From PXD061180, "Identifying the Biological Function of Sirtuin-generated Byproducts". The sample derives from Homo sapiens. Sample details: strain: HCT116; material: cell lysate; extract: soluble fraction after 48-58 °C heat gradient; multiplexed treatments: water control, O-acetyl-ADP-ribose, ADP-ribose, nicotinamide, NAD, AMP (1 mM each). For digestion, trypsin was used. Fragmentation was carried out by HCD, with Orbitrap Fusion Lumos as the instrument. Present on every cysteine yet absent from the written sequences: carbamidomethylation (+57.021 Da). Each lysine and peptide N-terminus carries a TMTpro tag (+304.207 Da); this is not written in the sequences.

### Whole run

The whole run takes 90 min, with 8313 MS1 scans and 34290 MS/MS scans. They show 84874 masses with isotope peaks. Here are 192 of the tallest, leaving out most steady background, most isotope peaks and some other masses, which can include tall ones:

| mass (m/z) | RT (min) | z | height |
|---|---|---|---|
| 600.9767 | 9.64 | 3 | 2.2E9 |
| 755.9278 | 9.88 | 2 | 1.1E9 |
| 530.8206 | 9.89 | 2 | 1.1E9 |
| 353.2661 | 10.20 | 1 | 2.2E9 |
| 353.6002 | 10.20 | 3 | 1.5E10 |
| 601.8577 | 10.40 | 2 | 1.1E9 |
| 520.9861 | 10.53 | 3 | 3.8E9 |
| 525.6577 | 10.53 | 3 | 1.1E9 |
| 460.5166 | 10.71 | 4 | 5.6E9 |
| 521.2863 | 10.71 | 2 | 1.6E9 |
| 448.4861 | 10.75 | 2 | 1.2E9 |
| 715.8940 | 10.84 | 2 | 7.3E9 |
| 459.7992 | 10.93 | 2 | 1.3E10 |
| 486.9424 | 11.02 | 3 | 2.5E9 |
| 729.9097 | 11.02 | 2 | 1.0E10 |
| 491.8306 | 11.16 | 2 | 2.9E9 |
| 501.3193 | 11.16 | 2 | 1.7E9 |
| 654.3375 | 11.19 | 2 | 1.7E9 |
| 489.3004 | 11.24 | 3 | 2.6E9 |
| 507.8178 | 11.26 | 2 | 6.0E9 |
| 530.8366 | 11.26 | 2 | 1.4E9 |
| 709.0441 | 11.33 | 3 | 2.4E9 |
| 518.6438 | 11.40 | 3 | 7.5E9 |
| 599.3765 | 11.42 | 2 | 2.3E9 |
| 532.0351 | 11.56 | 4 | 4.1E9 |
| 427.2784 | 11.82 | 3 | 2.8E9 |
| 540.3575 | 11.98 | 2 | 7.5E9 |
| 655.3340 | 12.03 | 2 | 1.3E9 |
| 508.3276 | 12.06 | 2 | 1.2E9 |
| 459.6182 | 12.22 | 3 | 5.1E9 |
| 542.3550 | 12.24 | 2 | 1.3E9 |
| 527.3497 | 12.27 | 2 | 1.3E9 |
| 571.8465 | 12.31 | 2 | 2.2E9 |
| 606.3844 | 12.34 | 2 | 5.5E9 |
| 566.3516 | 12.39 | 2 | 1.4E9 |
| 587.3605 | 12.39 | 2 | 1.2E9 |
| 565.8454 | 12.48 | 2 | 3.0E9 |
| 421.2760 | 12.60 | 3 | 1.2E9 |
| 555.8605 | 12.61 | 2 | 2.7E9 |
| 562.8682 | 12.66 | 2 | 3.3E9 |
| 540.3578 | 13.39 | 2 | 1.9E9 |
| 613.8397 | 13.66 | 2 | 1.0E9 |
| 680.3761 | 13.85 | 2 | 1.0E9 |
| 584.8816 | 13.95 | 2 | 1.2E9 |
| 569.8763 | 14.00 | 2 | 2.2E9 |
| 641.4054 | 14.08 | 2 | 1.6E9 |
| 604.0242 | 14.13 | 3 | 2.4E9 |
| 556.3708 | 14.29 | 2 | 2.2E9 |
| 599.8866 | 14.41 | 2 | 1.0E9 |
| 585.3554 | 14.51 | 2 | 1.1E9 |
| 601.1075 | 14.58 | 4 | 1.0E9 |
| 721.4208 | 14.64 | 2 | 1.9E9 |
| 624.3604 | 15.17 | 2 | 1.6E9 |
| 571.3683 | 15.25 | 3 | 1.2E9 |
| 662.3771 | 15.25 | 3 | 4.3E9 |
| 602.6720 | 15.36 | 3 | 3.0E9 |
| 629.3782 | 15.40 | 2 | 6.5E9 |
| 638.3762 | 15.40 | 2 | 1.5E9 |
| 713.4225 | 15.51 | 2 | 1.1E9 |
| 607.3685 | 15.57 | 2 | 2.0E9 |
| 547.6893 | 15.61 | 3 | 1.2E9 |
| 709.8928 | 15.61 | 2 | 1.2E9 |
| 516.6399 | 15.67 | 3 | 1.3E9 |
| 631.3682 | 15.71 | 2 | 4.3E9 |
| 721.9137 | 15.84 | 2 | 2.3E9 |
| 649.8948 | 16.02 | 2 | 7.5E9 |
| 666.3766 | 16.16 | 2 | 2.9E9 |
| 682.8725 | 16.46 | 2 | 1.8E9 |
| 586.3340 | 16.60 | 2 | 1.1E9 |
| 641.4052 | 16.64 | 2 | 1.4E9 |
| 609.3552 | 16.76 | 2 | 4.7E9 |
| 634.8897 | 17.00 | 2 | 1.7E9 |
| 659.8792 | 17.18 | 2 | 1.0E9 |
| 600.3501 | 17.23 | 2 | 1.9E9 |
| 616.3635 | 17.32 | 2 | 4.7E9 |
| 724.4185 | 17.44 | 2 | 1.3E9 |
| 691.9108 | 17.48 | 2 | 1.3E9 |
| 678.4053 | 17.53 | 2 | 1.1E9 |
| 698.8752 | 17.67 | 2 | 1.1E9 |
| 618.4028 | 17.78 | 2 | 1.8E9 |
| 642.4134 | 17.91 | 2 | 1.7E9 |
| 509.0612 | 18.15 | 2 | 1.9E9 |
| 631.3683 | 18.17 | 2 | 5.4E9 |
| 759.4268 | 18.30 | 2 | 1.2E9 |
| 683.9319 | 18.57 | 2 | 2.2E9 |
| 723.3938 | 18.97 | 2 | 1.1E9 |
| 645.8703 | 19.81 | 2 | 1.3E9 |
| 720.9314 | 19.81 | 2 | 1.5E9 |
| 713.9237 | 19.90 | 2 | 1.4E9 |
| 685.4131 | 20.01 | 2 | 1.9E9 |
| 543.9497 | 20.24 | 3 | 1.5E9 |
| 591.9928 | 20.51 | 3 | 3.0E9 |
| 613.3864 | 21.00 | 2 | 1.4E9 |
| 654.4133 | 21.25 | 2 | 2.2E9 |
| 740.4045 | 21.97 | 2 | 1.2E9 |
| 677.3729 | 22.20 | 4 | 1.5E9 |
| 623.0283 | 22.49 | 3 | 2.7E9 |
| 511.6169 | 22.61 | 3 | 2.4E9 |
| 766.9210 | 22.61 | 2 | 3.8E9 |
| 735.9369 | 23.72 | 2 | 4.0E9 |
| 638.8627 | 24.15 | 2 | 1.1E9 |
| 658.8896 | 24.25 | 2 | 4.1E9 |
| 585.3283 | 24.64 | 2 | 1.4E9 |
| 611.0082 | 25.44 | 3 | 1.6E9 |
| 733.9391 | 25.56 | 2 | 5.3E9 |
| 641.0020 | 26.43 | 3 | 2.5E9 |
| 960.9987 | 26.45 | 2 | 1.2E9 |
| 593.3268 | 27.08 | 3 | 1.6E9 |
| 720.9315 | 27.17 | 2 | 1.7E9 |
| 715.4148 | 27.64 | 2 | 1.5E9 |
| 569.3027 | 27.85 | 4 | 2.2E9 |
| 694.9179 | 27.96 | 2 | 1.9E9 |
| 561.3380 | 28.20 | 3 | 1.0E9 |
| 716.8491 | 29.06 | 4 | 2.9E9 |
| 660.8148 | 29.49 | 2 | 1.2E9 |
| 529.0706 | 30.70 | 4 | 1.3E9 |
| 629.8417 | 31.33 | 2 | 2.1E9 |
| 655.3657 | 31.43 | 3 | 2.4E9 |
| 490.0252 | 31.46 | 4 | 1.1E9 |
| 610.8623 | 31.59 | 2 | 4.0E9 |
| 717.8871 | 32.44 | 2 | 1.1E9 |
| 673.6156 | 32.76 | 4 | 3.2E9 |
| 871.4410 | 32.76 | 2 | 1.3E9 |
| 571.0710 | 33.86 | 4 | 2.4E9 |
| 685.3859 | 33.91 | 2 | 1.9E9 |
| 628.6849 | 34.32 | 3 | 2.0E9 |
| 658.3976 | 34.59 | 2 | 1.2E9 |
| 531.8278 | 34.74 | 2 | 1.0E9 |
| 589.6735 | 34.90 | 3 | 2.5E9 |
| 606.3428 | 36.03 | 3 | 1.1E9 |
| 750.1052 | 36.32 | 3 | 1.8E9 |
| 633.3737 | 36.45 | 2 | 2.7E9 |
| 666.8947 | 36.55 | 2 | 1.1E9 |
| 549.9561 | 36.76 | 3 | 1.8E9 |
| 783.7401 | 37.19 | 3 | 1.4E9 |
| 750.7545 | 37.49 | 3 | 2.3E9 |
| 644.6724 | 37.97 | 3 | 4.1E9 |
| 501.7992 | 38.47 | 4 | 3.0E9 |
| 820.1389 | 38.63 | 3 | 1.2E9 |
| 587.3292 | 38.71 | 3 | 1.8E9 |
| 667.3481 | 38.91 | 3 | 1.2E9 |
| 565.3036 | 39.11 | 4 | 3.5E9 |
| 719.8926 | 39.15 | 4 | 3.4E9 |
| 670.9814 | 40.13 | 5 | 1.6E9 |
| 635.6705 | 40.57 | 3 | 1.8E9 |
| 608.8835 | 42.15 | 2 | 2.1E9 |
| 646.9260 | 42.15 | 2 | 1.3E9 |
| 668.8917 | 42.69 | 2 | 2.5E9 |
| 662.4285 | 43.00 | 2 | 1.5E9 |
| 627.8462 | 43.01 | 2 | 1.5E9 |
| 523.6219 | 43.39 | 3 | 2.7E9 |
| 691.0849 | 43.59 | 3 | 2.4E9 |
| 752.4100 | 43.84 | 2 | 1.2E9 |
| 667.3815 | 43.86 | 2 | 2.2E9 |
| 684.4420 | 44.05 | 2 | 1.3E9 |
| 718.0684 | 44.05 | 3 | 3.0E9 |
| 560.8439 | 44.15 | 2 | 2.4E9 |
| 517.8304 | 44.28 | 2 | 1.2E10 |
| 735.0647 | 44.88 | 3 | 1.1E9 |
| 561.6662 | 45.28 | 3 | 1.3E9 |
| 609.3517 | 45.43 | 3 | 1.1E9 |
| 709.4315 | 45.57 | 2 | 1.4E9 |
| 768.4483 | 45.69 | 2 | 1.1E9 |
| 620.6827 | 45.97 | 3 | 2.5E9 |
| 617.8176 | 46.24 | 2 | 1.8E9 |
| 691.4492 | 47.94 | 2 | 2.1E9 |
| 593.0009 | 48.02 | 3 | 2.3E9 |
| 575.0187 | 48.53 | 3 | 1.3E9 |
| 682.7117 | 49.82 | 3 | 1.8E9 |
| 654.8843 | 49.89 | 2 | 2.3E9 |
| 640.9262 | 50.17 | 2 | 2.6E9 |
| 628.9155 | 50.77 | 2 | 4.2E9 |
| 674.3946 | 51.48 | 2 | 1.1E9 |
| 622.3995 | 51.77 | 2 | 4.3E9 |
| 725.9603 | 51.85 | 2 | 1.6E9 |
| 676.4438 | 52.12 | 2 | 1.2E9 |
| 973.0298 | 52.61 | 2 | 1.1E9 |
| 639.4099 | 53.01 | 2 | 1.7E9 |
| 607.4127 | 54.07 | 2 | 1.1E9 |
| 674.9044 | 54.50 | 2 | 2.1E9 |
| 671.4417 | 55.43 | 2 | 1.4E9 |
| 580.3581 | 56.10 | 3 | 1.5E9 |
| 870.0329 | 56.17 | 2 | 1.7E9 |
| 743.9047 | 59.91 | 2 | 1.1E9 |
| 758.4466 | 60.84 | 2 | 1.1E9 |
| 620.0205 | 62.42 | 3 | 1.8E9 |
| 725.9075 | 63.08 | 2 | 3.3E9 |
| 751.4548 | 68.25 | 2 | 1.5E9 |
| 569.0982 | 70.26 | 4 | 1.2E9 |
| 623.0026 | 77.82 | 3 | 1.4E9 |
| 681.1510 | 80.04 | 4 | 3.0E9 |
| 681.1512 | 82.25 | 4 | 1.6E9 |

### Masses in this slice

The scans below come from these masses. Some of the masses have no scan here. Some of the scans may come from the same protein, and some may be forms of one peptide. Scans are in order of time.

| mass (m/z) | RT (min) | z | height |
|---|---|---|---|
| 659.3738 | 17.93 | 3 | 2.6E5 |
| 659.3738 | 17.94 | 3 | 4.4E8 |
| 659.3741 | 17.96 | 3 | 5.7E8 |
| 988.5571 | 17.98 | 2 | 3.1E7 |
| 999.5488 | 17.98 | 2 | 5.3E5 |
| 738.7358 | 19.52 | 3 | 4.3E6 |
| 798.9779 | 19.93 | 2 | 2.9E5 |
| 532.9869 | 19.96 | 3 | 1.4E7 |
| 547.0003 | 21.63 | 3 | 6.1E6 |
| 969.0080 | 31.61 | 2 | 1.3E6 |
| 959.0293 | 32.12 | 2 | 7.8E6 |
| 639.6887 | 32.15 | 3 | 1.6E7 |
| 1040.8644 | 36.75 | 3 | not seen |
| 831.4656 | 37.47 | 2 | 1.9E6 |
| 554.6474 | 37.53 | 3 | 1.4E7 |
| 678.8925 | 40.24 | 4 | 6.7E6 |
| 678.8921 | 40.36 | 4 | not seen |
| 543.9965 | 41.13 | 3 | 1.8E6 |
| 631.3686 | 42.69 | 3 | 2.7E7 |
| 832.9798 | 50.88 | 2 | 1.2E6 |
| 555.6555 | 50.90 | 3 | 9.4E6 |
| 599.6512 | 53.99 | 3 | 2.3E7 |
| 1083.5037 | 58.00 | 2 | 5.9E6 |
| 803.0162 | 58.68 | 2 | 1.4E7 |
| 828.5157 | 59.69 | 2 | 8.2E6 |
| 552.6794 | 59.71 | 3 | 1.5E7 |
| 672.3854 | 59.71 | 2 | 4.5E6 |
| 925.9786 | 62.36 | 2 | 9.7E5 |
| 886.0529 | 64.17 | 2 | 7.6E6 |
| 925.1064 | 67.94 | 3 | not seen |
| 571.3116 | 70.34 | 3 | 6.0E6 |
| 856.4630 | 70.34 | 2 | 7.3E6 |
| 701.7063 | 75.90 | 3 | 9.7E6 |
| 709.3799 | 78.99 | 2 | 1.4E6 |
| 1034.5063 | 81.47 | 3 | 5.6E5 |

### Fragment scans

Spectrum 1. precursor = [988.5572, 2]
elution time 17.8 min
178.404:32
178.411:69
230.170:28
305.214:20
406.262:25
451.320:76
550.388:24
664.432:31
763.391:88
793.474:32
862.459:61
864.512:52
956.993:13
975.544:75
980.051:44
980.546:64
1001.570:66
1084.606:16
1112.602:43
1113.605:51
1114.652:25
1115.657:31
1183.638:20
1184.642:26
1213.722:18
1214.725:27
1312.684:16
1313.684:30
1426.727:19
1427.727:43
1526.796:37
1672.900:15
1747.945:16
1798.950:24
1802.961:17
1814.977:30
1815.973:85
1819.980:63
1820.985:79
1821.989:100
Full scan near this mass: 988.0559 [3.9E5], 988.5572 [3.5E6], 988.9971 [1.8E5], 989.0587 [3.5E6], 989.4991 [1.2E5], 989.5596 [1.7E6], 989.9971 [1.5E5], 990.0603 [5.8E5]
Leading candidate: TQNDVLHAENVK (99%)
Matched peaks: 305.214 is intact tag, 406.262 is b1, 451.320 is y1, 550.388 is y2, 664.432 is y3, 763.391 is b4, 793.474 is y4, 862.459 is b5, 864.512 is y5, 975.544 is b6, 980.051 is prec-NH3²⁺, 980.546 is prec-NH3²⁺ 13C, 1001.570 is y6, 1084.606 is a7, 1112.602 is b7, 1113.605 is b7 13C, 1114.652 is y7, 1115.657 is y7 13C, 1183.638 is b8, 1184.642 is b8 13C, 1213.722 is y8, 1312.684 is b9, 1426.727 is b10

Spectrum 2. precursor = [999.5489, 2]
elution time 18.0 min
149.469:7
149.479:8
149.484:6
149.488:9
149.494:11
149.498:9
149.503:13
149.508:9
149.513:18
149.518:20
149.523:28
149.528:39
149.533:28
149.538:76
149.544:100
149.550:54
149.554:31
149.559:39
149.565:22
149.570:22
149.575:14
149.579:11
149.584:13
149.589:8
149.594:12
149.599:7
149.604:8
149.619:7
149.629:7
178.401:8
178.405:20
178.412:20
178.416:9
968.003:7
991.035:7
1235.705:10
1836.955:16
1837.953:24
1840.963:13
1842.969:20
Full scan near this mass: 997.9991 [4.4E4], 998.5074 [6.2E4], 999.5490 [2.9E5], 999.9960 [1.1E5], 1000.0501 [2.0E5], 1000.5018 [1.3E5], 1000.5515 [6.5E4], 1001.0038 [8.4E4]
Leading candidate: TQNDVLHAENVK with a sodium ion in place of a proton (+21.982 Da) (unlocalised) (40%)
Matched peaks: 991.035 is prec-NH3²⁺, 1235.705 is y8

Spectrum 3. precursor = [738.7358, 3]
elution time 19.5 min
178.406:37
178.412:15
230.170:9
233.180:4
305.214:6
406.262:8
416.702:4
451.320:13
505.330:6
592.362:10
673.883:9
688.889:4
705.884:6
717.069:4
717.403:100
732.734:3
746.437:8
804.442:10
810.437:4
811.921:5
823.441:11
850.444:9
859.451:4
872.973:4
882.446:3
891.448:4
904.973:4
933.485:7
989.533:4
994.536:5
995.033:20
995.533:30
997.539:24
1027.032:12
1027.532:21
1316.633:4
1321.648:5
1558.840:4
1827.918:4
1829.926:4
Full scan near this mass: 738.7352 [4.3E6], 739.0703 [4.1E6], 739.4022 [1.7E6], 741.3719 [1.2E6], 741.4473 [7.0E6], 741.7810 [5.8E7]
Leading candidate: TVSPDEITTRPM(ox)DK (99%)
Matched peaks: 305.214 is intact tag, 406.262 is b1, 451.320 is y1, 505.330 is b2, 592.362 is b3, 673.883 is y9-CH4SO²⁺, 705.884 is y9²⁺, 717.403 is prec-CH4SO³⁺, 732.734 is prec-H2O³⁺, 746.437 is y4-CH4SO, 804.442 is b5, 810.437 is y4, 811.921 is y11²⁺, 872.973 is y13-CH4SO²⁺, 882.446 is b13²⁺, 904.973 is y13²⁺, 933.485 is b6, 1558.840 is y11-CH4SO

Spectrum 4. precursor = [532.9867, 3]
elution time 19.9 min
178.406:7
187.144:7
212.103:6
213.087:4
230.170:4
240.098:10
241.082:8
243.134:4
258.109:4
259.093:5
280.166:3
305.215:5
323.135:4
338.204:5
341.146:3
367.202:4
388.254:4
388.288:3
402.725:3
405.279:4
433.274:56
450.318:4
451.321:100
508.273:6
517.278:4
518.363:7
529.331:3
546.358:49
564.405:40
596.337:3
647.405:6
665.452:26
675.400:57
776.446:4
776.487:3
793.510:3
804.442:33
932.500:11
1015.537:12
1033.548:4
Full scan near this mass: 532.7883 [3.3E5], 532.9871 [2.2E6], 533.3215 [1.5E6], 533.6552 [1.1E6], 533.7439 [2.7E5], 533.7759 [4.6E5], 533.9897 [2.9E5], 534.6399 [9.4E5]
Leading candidate: QIEEQTIK (99%)
Matched peaks: 240.098 is internal-EQ-H2O, 241.082 is internal-EE-H2O, 243.134 is internal-IE, 258.109 is internal-EQ, 259.093 is internal-EE, 305.215 is intact tag, 388.254 is y4-H2O²⁺, 405.279 is a1, 433.274 is b1, 451.321 is y1, 518.363 is a2, 529.331 is b2-NH3, 546.358 is b2, 564.405 is y2, 647.405 is a3, 665.452 is y3, 675.400 is b3, 776.446 is a4, 776.487 is y4-NH3, 793.510 is y4, 804.442 is b4, 932.500 is b5, 1015.537 is b6-H2O, 1033.548 is b6

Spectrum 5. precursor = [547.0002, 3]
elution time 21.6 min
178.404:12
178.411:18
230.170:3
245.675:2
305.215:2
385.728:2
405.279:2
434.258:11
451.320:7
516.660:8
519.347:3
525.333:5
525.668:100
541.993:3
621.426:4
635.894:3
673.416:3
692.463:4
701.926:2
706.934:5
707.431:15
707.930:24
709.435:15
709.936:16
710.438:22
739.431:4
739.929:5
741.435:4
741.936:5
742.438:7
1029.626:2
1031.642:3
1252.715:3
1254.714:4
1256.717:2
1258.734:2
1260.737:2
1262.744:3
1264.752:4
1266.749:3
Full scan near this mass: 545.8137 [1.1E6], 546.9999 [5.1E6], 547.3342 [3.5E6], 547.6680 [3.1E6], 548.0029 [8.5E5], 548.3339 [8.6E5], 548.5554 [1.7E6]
Leading candidate: M(ox)RPEIAGLK (75%)
Matched peaks: 305.215 is intact tag, 451.320 is y1, 525.668 is prec-CH4SO³⁺, 621.426 is y3, 692.463 is y4, 1031.642 is y7

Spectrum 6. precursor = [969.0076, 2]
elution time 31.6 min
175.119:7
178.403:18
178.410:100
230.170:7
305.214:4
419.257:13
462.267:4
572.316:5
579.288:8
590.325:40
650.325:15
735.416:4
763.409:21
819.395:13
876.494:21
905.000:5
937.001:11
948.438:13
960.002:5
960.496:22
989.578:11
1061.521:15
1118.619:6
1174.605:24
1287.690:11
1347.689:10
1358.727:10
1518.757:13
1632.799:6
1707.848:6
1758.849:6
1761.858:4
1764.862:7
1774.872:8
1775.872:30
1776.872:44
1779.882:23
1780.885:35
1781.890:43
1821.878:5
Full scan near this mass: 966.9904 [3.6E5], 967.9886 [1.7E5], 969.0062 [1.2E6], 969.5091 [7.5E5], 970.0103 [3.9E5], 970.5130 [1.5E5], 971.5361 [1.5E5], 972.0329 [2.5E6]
Leading candidate: NCAILIENDQSISR (99%)
Matched peaks: 175.119 is y1, 305.214 is intact tag, 419.257 is b1, 462.267 is y4, 572.316 is y5-H2O, 579.288 is b2, 590.325 is y5, 650.325 is b3, 735.416 is a4, 763.409 is b4, 819.395 is y7, 876.494 is b5, 948.438 is y8, 960.002 is prec-H2O²⁺, 960.496 is prec-NH3²⁺, 989.578 is b6, 1061.521 is y9, 1118.619 is b7, 1174.605 is y10, 1287.690 is y11, 1347.689 is b9, 1358.727 is y12, 1518.757 is y13

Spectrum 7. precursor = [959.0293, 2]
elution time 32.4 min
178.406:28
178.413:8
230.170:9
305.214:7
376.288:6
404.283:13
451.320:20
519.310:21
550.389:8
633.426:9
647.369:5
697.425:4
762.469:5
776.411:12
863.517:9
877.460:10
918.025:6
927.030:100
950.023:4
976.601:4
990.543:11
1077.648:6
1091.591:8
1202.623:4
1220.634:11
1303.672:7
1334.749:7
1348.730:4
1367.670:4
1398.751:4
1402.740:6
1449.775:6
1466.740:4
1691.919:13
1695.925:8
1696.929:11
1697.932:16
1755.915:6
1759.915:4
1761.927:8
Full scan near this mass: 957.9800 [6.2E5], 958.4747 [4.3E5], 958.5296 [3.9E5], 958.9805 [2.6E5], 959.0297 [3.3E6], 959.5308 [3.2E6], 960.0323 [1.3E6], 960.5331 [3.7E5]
Leading candidate: VDQETLTEM(ox)VK (99%)
Matched peaks: 305.214 is intact tag, 376.288 is a1, 404.283 is b1, 451.320 is y1, 519.310 is b2, 550.389 is y2, 633.426 is y3-CH4SO, 647.369 is b3, 697.425 is y3, 762.469 is y4-CH4SO, 776.411 is b4, 863.517 is y5-CH4SO, 877.460 is b5, 927.030 is prec-CH4SO²⁺, 950.023 is prec-H2O²⁺, 976.601 is y6-CH4SO, 990.543 is b6, 1077.648 is y7-CH4SO, 1091.591 is b7, 1202.623 is b8-H2O, 1220.634 is b8, 1303.672 is b9-CH4SO, 1334.749 is y9-CH4SO, 1367.670 is b9, 1398.751 is y9, 1402.740 is b10-CH4SO, 1449.775 is y10-CH4SO, 1466.740 is b10

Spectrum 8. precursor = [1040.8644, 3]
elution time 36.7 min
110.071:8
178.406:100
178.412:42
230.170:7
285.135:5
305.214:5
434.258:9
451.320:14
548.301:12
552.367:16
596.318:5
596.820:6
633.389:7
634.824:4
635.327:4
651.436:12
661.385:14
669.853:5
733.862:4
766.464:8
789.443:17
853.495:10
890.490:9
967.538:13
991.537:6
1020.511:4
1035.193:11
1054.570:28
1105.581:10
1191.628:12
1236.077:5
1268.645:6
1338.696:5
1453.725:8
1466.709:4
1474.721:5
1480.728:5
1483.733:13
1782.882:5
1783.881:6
Leading candidate: ENIQTTNYNTALDFHSNSDVTK (99%)
Matched peaks: 110.071 is immonium H, 285.135 is internal-FH, 305.214 is intact tag, 434.258 is b1, 451.320 is y1, 548.301 is b2, 552.367 is y2, 596.318 is y8²⁺, 596.820 is y8²⁺ 13C, 633.389 is a3, 651.436 is y3, 661.385 is b3, 669.853 is y9²⁺, 766.464 is y4, 789.443 is b4, 853.495 is y5, 890.490 is b5, 967.538 is y6, 991.537 is b6, 1035.193 is prec-NH3³⁺, 1054.570 is y7, 1105.581 is b7, 1191.628 is y8, 1268.645 is b8, 1338.696 is y9, 1453.725 is y10, 1466.709 is b10-NH3, 1483.733 is b10, 1782.882 is b13, 1783.881 is b13 13C

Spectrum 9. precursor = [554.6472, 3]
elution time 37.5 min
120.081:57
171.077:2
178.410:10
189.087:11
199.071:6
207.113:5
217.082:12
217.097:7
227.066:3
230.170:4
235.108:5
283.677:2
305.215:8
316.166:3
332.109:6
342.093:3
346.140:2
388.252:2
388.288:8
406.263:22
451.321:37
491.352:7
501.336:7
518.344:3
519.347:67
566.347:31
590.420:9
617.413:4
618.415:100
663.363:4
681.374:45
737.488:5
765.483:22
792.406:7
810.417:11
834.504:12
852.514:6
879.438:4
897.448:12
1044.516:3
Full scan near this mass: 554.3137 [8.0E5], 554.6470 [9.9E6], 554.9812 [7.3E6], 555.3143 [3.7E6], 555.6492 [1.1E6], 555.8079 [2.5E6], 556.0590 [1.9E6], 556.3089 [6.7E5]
Leading candidate: TIVFSEDDK (99%)
Matched peaks: 120.081 is immonium F, 189.087 is internal-SE-CO, 199.071 is internal-SE-H2O, 207.113 is internal-FS-CO, 217.082 is internal-SE, 217.097 is internal-FS-H2O, 235.108 is internal-FS, 283.677 is y2²⁺, 305.215 is intact tag, 332.109 is internal-SED, 406.263 is b1, 451.321 is y1, 491.352 is a2, 501.336 is b2-H2O, 519.347 is b2, 566.347 is y2, 590.420 is a3, 618.415 is b3, 663.363 is y3-H2O, 681.374 is y3, 737.488 is a4, 765.483 is b4, 792.406 is y4-H2O, 810.417 is y4, 834.504 is b5-H2O, 852.514 is b5, 879.438 is y5-H2O, 897.448 is y5, 1044.516 is y6

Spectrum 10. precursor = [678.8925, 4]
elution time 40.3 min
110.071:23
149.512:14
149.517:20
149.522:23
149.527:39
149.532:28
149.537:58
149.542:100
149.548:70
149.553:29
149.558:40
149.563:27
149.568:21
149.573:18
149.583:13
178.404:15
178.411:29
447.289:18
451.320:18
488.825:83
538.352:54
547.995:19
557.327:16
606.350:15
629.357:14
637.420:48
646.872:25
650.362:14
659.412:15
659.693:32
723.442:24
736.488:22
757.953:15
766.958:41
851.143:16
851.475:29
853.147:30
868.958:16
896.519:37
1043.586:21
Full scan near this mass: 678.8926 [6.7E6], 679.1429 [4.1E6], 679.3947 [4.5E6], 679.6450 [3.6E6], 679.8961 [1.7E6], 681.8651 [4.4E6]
Leading candidate: AAPKPPFQSHFCVVSK (99%)
Matched peaks: 110.071 is immonium H, 447.289 is b2, 451.320 is y1, 488.825 is b4²⁺, 538.352 is y2, 557.327 is b10³⁺, 606.350 is b11³⁺, 637.420 is y3, 659.412 is b7²⁺, 659.693 is b12³⁺, 723.442 is b8²⁺, 736.488 is y4, 757.953 is b9-H2O²⁺, 766.958 is b9²⁺, 868.958 is y12²⁺, 896.519 is y5, 1043.586 is y6

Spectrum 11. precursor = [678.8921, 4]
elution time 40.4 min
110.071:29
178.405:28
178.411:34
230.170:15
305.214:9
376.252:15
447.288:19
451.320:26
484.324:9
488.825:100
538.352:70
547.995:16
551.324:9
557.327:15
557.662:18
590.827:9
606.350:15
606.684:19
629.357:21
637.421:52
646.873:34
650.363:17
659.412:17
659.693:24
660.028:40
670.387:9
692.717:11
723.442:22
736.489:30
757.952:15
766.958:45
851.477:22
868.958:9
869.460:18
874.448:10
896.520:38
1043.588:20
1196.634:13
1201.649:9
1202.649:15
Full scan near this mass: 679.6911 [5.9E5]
The same precursor as scan 10 and at about the same time. Recurring here: that scan's b12³⁺, y1, y2, y3, y4, y5, y6 and y12²⁺.
Leading candidate: AAPKPPFQSHFCVVSK (99%)
Matched peaks: 110.071 is immonium H, 305.214 is intact tag, 376.252 is b1, 447.288 is b2, 451.320 is y1, 488.825 is b4²⁺, 538.352 is y2, 557.327 is b10³⁺, 557.662 is b10³⁺ 13C, 590.827 is y7²⁺, 606.350 is b11³⁺, 606.684 is b11³⁺ 13C, 637.421 is y3, 659.412 is b7²⁺, 659.693 is b12³⁺, 660.028 is b12³⁺ 13C, 692.717 is b13³⁺, 723.442 is b8²⁺, 736.489 is y4, 757.952 is b9-H2O²⁺, 766.958 is b9²⁺, 868.958 is y12²⁺, 896.520 is y5, 1043.588 is y6

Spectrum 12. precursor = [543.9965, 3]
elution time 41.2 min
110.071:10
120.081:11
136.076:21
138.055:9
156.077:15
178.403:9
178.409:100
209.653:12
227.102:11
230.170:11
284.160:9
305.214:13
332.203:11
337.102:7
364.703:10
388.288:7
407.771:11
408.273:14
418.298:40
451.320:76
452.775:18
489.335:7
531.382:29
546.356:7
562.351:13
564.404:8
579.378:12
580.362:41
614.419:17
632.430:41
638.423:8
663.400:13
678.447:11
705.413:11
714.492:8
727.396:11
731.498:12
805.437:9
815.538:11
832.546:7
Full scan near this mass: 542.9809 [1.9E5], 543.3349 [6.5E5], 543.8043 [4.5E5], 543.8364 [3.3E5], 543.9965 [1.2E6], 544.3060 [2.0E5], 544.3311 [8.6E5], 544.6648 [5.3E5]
Leading candidate: LITVTAM(ox)EK (99%)
Matched peaks: 305.214 is intact tag, 418.298 is b1, 451.320 is y1, 531.382 is b2, 562.351 is y2-H2O, 580.362 is y2, 614.419 is b3-H2O, 632.430 is b3, 663.400 is y3-CH4SO, 727.396 is y3, 731.498 is b4, 832.546 is b5

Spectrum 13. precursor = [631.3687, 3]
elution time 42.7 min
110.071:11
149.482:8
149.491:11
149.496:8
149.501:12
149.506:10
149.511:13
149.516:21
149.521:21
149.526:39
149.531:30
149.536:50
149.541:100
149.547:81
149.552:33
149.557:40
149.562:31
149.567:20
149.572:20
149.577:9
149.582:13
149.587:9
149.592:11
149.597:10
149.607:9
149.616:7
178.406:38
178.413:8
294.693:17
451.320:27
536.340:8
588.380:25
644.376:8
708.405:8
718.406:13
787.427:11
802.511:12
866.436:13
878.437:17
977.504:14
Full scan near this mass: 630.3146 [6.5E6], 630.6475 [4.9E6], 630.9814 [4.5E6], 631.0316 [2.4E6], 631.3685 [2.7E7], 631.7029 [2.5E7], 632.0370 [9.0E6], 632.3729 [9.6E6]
Leading candidate: GQLDCVITLHK (99%)
Matched peaks: 110.071 is immonium H, 294.693 is y2²⁺, 451.320 is y1, 588.380 is y2, 718.406 is b4, 802.511 is y4, 878.437 is b5, 977.504 is b6

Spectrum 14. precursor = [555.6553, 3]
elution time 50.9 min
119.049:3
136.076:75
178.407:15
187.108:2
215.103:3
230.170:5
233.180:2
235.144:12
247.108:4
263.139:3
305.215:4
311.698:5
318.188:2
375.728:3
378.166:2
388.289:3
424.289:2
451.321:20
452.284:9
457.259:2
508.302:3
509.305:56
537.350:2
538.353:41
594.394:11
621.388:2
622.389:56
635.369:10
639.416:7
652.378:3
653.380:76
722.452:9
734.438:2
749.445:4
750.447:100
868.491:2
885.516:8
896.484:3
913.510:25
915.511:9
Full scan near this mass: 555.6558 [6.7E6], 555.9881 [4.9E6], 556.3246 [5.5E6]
Leading candidate: FGLQYVDSK (99%)
Matched peaks: 136.076 is immonium Y, 187.108 is internal-VD-CO, 215.103 is internal-VD, 235.144 is internal-YV-CO, 263.139 is internal-YV, 305.215 is intact tag, 318.188 is y3-H2O²⁺, 378.166 is internal-YVD, 424.289 is a1, 451.321 is y1, 452.284 is b1, 509.305 is b2, 538.353 is y2, 594.394 is a3, 622.389 is b3, 635.369 is y3-H2O, 653.380 is y3, 722.452 is a4, 734.438 is y4-H2O, 750.447 is b4, 885.516 is a5, 896.484 is b5-NH3, 913.510 is b5, 915.511 is y5

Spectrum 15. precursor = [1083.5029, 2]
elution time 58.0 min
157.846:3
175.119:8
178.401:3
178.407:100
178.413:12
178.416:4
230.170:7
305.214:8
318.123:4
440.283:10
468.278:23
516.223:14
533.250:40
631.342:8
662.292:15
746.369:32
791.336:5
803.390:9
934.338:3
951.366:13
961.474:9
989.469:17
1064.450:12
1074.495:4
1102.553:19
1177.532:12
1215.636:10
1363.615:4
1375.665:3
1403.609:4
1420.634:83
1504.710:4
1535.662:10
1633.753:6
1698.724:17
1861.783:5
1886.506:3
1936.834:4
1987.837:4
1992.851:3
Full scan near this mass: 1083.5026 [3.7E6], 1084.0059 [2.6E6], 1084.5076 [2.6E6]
Leading candidate: YYDGWLICEEPTCR (99%)
Matched peaks: 175.119 is y1, 305.214 is intact tag, 318.123 is y2-NH3, 440.283 is a1, 468.278 is b1, 516.223 is y4-NH3, 533.250 is y4, 631.342 is b2, 662.292 is y5, 746.369 is b3, 791.336 is y6, 803.390 is b4, 934.338 is y7-NH3, 951.366 is y7, 961.474 is a5, 989.469 is b5, 1064.450 is y8, 1074.495 is prec-H2O²⁺, 1102.553 is b6, 1177.532 is y9, 1215.636 is b7, 1363.615 is y10, 1375.665 is b8, 1403.609 is y11-NH3, 1420.634 is y11, 1504.710 is b9, 1535.662 is y12, 1633.753 is b10, 1698.724 is y13

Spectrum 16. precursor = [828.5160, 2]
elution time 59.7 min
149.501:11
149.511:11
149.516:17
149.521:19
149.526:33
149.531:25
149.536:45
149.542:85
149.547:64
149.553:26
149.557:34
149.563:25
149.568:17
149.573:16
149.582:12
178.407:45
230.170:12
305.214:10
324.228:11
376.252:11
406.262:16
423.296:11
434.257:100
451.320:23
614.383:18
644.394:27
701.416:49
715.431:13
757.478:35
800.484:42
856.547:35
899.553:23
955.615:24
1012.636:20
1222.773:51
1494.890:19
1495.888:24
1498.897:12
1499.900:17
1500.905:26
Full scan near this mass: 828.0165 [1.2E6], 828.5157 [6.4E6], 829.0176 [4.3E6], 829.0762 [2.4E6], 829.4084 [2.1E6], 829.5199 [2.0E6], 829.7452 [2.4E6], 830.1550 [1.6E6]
Leading candidate: EPILVVSYK (99%)
Matched peaks: 305.214 is intact tag, 324.228 is internal-PIL, 406.262 is a1, 423.296 is internal-PILV, 434.257 is b1, 451.320 is y1, 614.383 is y2, 644.394 is b3, 701.416 is y3, 757.478 is b4, 800.484 is y4, 856.547 is b5, 899.553 is y5, 955.615 is b6, 1012.636 is y6, 1222.773 is y8

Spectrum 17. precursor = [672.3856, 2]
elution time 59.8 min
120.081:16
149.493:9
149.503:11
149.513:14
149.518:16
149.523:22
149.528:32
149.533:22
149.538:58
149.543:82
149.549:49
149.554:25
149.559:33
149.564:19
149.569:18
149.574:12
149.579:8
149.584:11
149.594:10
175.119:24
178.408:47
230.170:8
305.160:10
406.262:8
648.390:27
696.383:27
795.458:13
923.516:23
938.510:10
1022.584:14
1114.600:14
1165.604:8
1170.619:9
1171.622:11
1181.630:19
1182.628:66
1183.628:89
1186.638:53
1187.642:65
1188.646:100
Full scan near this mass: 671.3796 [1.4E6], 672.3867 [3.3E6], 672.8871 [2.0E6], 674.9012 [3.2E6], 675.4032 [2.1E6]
Leading candidate: TLEFQVFR (99%)
Matched peaks: 120.081 is immonium F, 175.119 is y1, 305.160 is y2-NH3, 406.262 is b1, 648.390 is b3, 696.383 is y5, 795.458 is b4, 923.516 is b5, 938.510 is y7, 1022.584 is b6

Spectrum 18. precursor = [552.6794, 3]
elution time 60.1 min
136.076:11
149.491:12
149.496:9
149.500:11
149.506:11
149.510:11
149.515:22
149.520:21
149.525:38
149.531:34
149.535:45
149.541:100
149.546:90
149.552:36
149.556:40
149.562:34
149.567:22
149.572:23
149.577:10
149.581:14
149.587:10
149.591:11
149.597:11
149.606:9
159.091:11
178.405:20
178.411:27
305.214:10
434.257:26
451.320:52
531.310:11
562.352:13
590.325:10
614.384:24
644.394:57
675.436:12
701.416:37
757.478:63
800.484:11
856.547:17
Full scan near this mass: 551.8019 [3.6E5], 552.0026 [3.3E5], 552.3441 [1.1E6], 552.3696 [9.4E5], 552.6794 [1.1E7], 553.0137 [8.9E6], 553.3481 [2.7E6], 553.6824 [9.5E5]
The same neutral mass as scan 16, in a different charge state and at about the same time. Recurring here: scan 16's b1, b3, b4, b5, y1, y2, y3 and y4.
Leading candidate: EPILVVSYK (99%)
Matched peaks: 136.076 is immonium Y, 305.214 is intact tag, 434.257 is b1, 451.320 is y1, 531.310 is b2, 614.384 is y2, 644.394 is b3, 701.416 is y3, 757.478 is b4, 800.484 is y4, 856.547 is b5

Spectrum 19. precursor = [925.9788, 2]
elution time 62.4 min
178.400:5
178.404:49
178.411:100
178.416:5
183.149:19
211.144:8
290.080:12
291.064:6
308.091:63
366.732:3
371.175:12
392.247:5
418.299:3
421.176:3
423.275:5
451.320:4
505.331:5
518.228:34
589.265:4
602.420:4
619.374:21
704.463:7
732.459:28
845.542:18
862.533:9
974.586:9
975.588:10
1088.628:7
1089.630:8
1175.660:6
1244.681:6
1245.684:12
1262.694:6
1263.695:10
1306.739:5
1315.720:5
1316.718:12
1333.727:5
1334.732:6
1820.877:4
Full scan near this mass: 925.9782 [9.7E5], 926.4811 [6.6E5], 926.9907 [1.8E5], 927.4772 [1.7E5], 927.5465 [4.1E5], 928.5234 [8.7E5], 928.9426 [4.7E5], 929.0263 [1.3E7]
Leading candidate: SLNIIENSSAPICE (99%)
Matched peaks: 183.149 is internal-PI-CO, 211.144 is internal-PI, 290.080 is y2-H2O, 308.091 is y2, 371.175 is internal-PIC, 392.247 is b1, 421.176 is y3, 505.331 is b2, 518.228 is y4, 589.265 is y5, 619.374 is b3, 704.463 is a4, 732.459 is b4, 845.542 is b5, 974.586 is b6, 975.588 is b6 13C, 1088.628 is b7, 1089.630 is b7 13C, 1175.660 is b8, 1244.681 is b9-H2O, 1262.694 is b9, 1315.720 is b10-H2O, 1333.727 is b10, 1334.732 is b10 13C

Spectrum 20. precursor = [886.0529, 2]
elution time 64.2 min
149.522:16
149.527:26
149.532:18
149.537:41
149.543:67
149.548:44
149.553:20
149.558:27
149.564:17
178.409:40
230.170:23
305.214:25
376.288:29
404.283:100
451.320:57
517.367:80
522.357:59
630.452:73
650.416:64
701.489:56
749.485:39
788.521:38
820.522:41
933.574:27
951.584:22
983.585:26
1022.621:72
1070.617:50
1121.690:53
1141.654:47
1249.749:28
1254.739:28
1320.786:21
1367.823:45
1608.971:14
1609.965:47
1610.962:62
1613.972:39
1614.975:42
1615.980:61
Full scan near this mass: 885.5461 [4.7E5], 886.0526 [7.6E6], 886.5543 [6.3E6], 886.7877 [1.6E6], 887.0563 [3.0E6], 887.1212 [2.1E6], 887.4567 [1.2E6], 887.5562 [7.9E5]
Leading candidate: VLLASYAVQAK (99%)
Matched peaks: 305.214 is intact tag, 376.288 is a1, 404.283 is b1, 451.320 is y1, 517.367 is b2, 522.357 is y2, 630.452 is b3, 650.416 is y3, 701.489 is b4, 749.485 is y4, 788.521 is b5, 820.522 is y5, 933.574 is b6-H2O, 951.584 is b6, 983.585 is y6, 1022.621 is b7, 1070.617 is y7, 1121.690 is b8, 1141.654 is y8, 1249.749 is b9, 1254.739 is y9, 1320.786 is b10, 1367.823 is y10

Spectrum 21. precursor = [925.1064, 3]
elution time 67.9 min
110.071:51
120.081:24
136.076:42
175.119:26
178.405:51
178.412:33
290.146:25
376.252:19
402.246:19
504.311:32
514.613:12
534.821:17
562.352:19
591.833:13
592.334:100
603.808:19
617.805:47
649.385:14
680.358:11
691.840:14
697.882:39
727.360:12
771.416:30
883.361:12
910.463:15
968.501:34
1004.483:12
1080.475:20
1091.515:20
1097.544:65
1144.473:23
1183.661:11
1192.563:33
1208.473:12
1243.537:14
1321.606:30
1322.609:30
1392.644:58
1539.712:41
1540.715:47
Leading candidate: TGVSFGDEHFAETSYYFEGGLR (99%)
Matched peaks: 110.071 is immonium H, 120.081 is immonium F, 136.076 is immonium Y, 175.119 is y1, 402.246 is y4, 562.352 is b3, 617.805 is b9²⁺, 649.385 is b4, 968.501 is b7, 1004.483 is y8, 1091.515 is y9, 1097.544 is b8, 1192.563 is y10, 1321.606 is y11, 1322.609 is y11 13C, 1392.644 is y12, 1539.712 is y13, 1540.715 is y13 13C

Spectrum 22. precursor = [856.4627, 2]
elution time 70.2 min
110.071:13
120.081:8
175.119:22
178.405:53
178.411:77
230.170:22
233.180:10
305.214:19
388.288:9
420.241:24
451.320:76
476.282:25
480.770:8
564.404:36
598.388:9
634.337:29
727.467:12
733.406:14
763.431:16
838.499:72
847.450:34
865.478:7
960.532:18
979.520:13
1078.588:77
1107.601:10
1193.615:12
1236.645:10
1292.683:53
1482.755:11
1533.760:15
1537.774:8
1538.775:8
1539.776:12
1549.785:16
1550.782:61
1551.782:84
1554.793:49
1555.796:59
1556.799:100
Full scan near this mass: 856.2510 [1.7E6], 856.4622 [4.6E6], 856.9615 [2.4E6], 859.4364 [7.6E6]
Leading candidate: DVDVNLFESTIR (99%)
Matched peaks: 120.081 is immonium F, 175.119 is y1, 305.214 is intact tag, 420.241 is b1, 476.282 is y4, 634.337 is b3, 733.406 is b4, 847.450 is b5, 865.478 is y7, 960.532 is b6, 979.520 is y8, 1078.588 is y9, 1107.601 is b7, 1193.615 is y10, 1236.645 is b8, 1292.683 is y11

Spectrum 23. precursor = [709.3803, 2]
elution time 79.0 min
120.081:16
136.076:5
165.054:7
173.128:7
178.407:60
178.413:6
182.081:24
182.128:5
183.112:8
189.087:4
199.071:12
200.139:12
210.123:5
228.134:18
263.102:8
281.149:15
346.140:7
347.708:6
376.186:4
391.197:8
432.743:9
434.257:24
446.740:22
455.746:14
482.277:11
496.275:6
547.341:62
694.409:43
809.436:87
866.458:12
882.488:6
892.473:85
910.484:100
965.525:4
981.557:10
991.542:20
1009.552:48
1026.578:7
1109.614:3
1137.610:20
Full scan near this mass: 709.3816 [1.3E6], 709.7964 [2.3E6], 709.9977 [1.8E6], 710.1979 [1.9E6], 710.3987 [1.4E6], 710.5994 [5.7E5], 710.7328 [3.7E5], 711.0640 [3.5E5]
Leading candidate: ELFDTVQVY (99%)
Matched peaks: 120.081 is immonium F, 136.076 is immonium Y, 182.081 is y1, 200.139 is internal-VQ-CO, 228.134 is internal-VQ, 263.102 is internal-FD, 281.149 is y2, 376.186 is internal-LFD, 391.197 is y3-H2O, 434.257 is b1, 547.341 is b2, 694.409 is b3, 809.436 is b4, 882.488 is a5, 892.473 is b5-H2O, 910.484 is b5, 981.557 is a6, 991.542 is b6-H2O, 1009.552 is b6, 1109.614 is a7, 1137.610 is b7

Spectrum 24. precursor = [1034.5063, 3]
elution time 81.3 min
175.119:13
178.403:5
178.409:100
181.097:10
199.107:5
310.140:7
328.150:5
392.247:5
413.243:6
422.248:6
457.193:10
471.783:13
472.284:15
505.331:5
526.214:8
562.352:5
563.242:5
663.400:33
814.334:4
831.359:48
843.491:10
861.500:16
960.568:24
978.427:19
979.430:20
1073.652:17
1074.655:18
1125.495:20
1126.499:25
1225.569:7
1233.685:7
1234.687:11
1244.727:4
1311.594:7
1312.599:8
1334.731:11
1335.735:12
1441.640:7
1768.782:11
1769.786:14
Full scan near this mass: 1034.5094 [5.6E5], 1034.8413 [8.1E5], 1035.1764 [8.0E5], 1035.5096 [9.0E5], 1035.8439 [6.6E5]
Leading candidate: SLGTPTVICTPTEESVFFPGNGESDR (99%)
Matched peaks: 175.119 is y1, 181.097 is internal-TP-H2O, 199.107 is internal-TP, 310.140 is internal-PTE-H2O, 328.150 is internal-PTE, 392.247 is b1, 457.193 is internal-PTEE, 505.331 is b2, 562.352 is b3, 563.242 is y5, 663.400 is b4, 814.334 is y8-NH3, 831.359 is y8, 843.491 is b6-H2O, 861.500 is b6, 960.568 is b7, 978.427 is y9, 979.430 is y9 13C, 1073.652 is b8, 1074.655 is b8 13C, 1125.495 is y10, 1126.499 is y10 13C, 1233.685 is b9, 1311.594 is y12, 1312.599 is y12 13C, 1334.731 is b10, 1335.735 is b10 13C

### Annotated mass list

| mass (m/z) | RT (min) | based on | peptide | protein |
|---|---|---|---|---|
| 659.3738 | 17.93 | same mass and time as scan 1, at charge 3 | TQNDVLHAENVK | RDX |
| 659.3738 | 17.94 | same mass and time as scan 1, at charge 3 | TQNDVLHAENVK | RDX |
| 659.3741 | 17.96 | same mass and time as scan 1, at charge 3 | TQNDVLHAENVK | RDX |
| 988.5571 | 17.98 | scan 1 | TQNDVLHAENVK | RDX |
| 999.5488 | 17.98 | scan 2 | TQNDVLHAENVK + a sodium ion in place of a proton (+21.982 Da) (site open) (only a guess) | RDX, if the peptide is right |
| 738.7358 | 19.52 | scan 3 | TVSPDEITTRPM(ox)DK | KNL1 |
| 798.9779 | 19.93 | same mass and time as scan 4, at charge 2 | QIEEQTIK | RDX |
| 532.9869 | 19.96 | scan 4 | QIEEQTIK | RDX |
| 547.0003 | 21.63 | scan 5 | M(ox)RPEIAGLK (uncertain) | MAN1B1, if the peptide is right |
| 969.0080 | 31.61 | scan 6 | NCAILIENDQSISR | NBN |
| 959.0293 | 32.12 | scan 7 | VDQETLTEM(ox)VK | LANCL2 |
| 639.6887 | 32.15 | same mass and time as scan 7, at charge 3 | VDQETLTEM(ox)VK | LANCL2 |
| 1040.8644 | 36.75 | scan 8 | ENIQTTNYNTALDFHSNSDVTK | KNL1 |
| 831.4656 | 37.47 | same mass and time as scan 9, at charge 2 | TIVFSEDDK | KNL1 |
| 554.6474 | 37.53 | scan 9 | TIVFSEDDK | KNL1 |
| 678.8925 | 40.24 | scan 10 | AAPKPPFQSHFCVVSK | POLA1 |
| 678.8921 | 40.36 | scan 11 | AAPKPPFQSHFCVVSK | POLA1 |
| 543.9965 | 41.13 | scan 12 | LITVTAM(ox)EK | NPRL2 |
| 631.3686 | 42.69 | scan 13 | GQLDCVITLHK | KNL1 |
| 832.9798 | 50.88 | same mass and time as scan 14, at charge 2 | FGLQYVDSK | RDX |
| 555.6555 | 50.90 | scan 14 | FGLQYVDSK | RDX |
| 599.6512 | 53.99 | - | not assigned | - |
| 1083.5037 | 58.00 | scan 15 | YYDGWLICEEPTCR | POLA1 |
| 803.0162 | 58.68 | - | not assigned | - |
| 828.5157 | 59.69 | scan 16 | EPILVVSYK | RPUSD2 |
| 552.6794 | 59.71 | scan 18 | EPILVVSYK | RPUSD2 |
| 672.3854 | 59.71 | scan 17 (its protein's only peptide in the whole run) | TLEFQVFR | TMEM131 (rests on one peptide) |
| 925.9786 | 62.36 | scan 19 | SLNIIENSSAPICE | KNL1 |
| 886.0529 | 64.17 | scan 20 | VLLASYAVQAK | RDX (or a close relative) |
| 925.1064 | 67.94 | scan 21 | TGVSFGDEHFAETSYYFEGGLR | RPUSD2 |
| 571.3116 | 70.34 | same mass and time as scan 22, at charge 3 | DVDVNLFESTIR | MAN1B1 |
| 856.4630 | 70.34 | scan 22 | DVDVNLFESTIR | MAN1B1 |
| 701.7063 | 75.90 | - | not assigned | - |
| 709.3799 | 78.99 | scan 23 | ELFDTVQVY | NPRL2 |
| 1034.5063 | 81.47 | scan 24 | SLGTPTVICTPTEESVFFPGNGESDR | KNL1 |

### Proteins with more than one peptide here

- Scans 1, 4, 14 and 20: 4 peptides of Radixin (RDX, P35241). These scans cover residues 45-53, 123-133, 353-360 and 545-556 of its 583 residues. 1 of the peptides could also come from a close relative. Scan 2 may belong here too.
- Scans 3, 8, 9, 13, 19 and 24: 6 peptides of Outer kinetochore KNL1 complex subunit KNL1 (KNL1, Q8NG31). These scans cover residues 887-895, 954-967, 1008-1033, 1403-1413, 1500-1513 and 1535-1556 of its 2342 residues.
- Scans 10, 11 and 15: 2 peptides of DNA polymerase alpha catalytic subunit (POLA1, P09884). These scans cover residues 573-588 and 1341-1354 of its 1462 residues.
- Scans 12 and 23: 2 peptides of GATOR1 complex protein NPRL2 (NPRL2, Q8WTW4). These scans cover residues 35-43 and 54-62 of its 380 residues.
- Scans 16, 18 and 21: 2 peptides of Pseudouridylate synthase RPUSD2 (RPUSD2, Q8IZ73). These scans cover residues 119-140 and 323-331 of its 545 residues.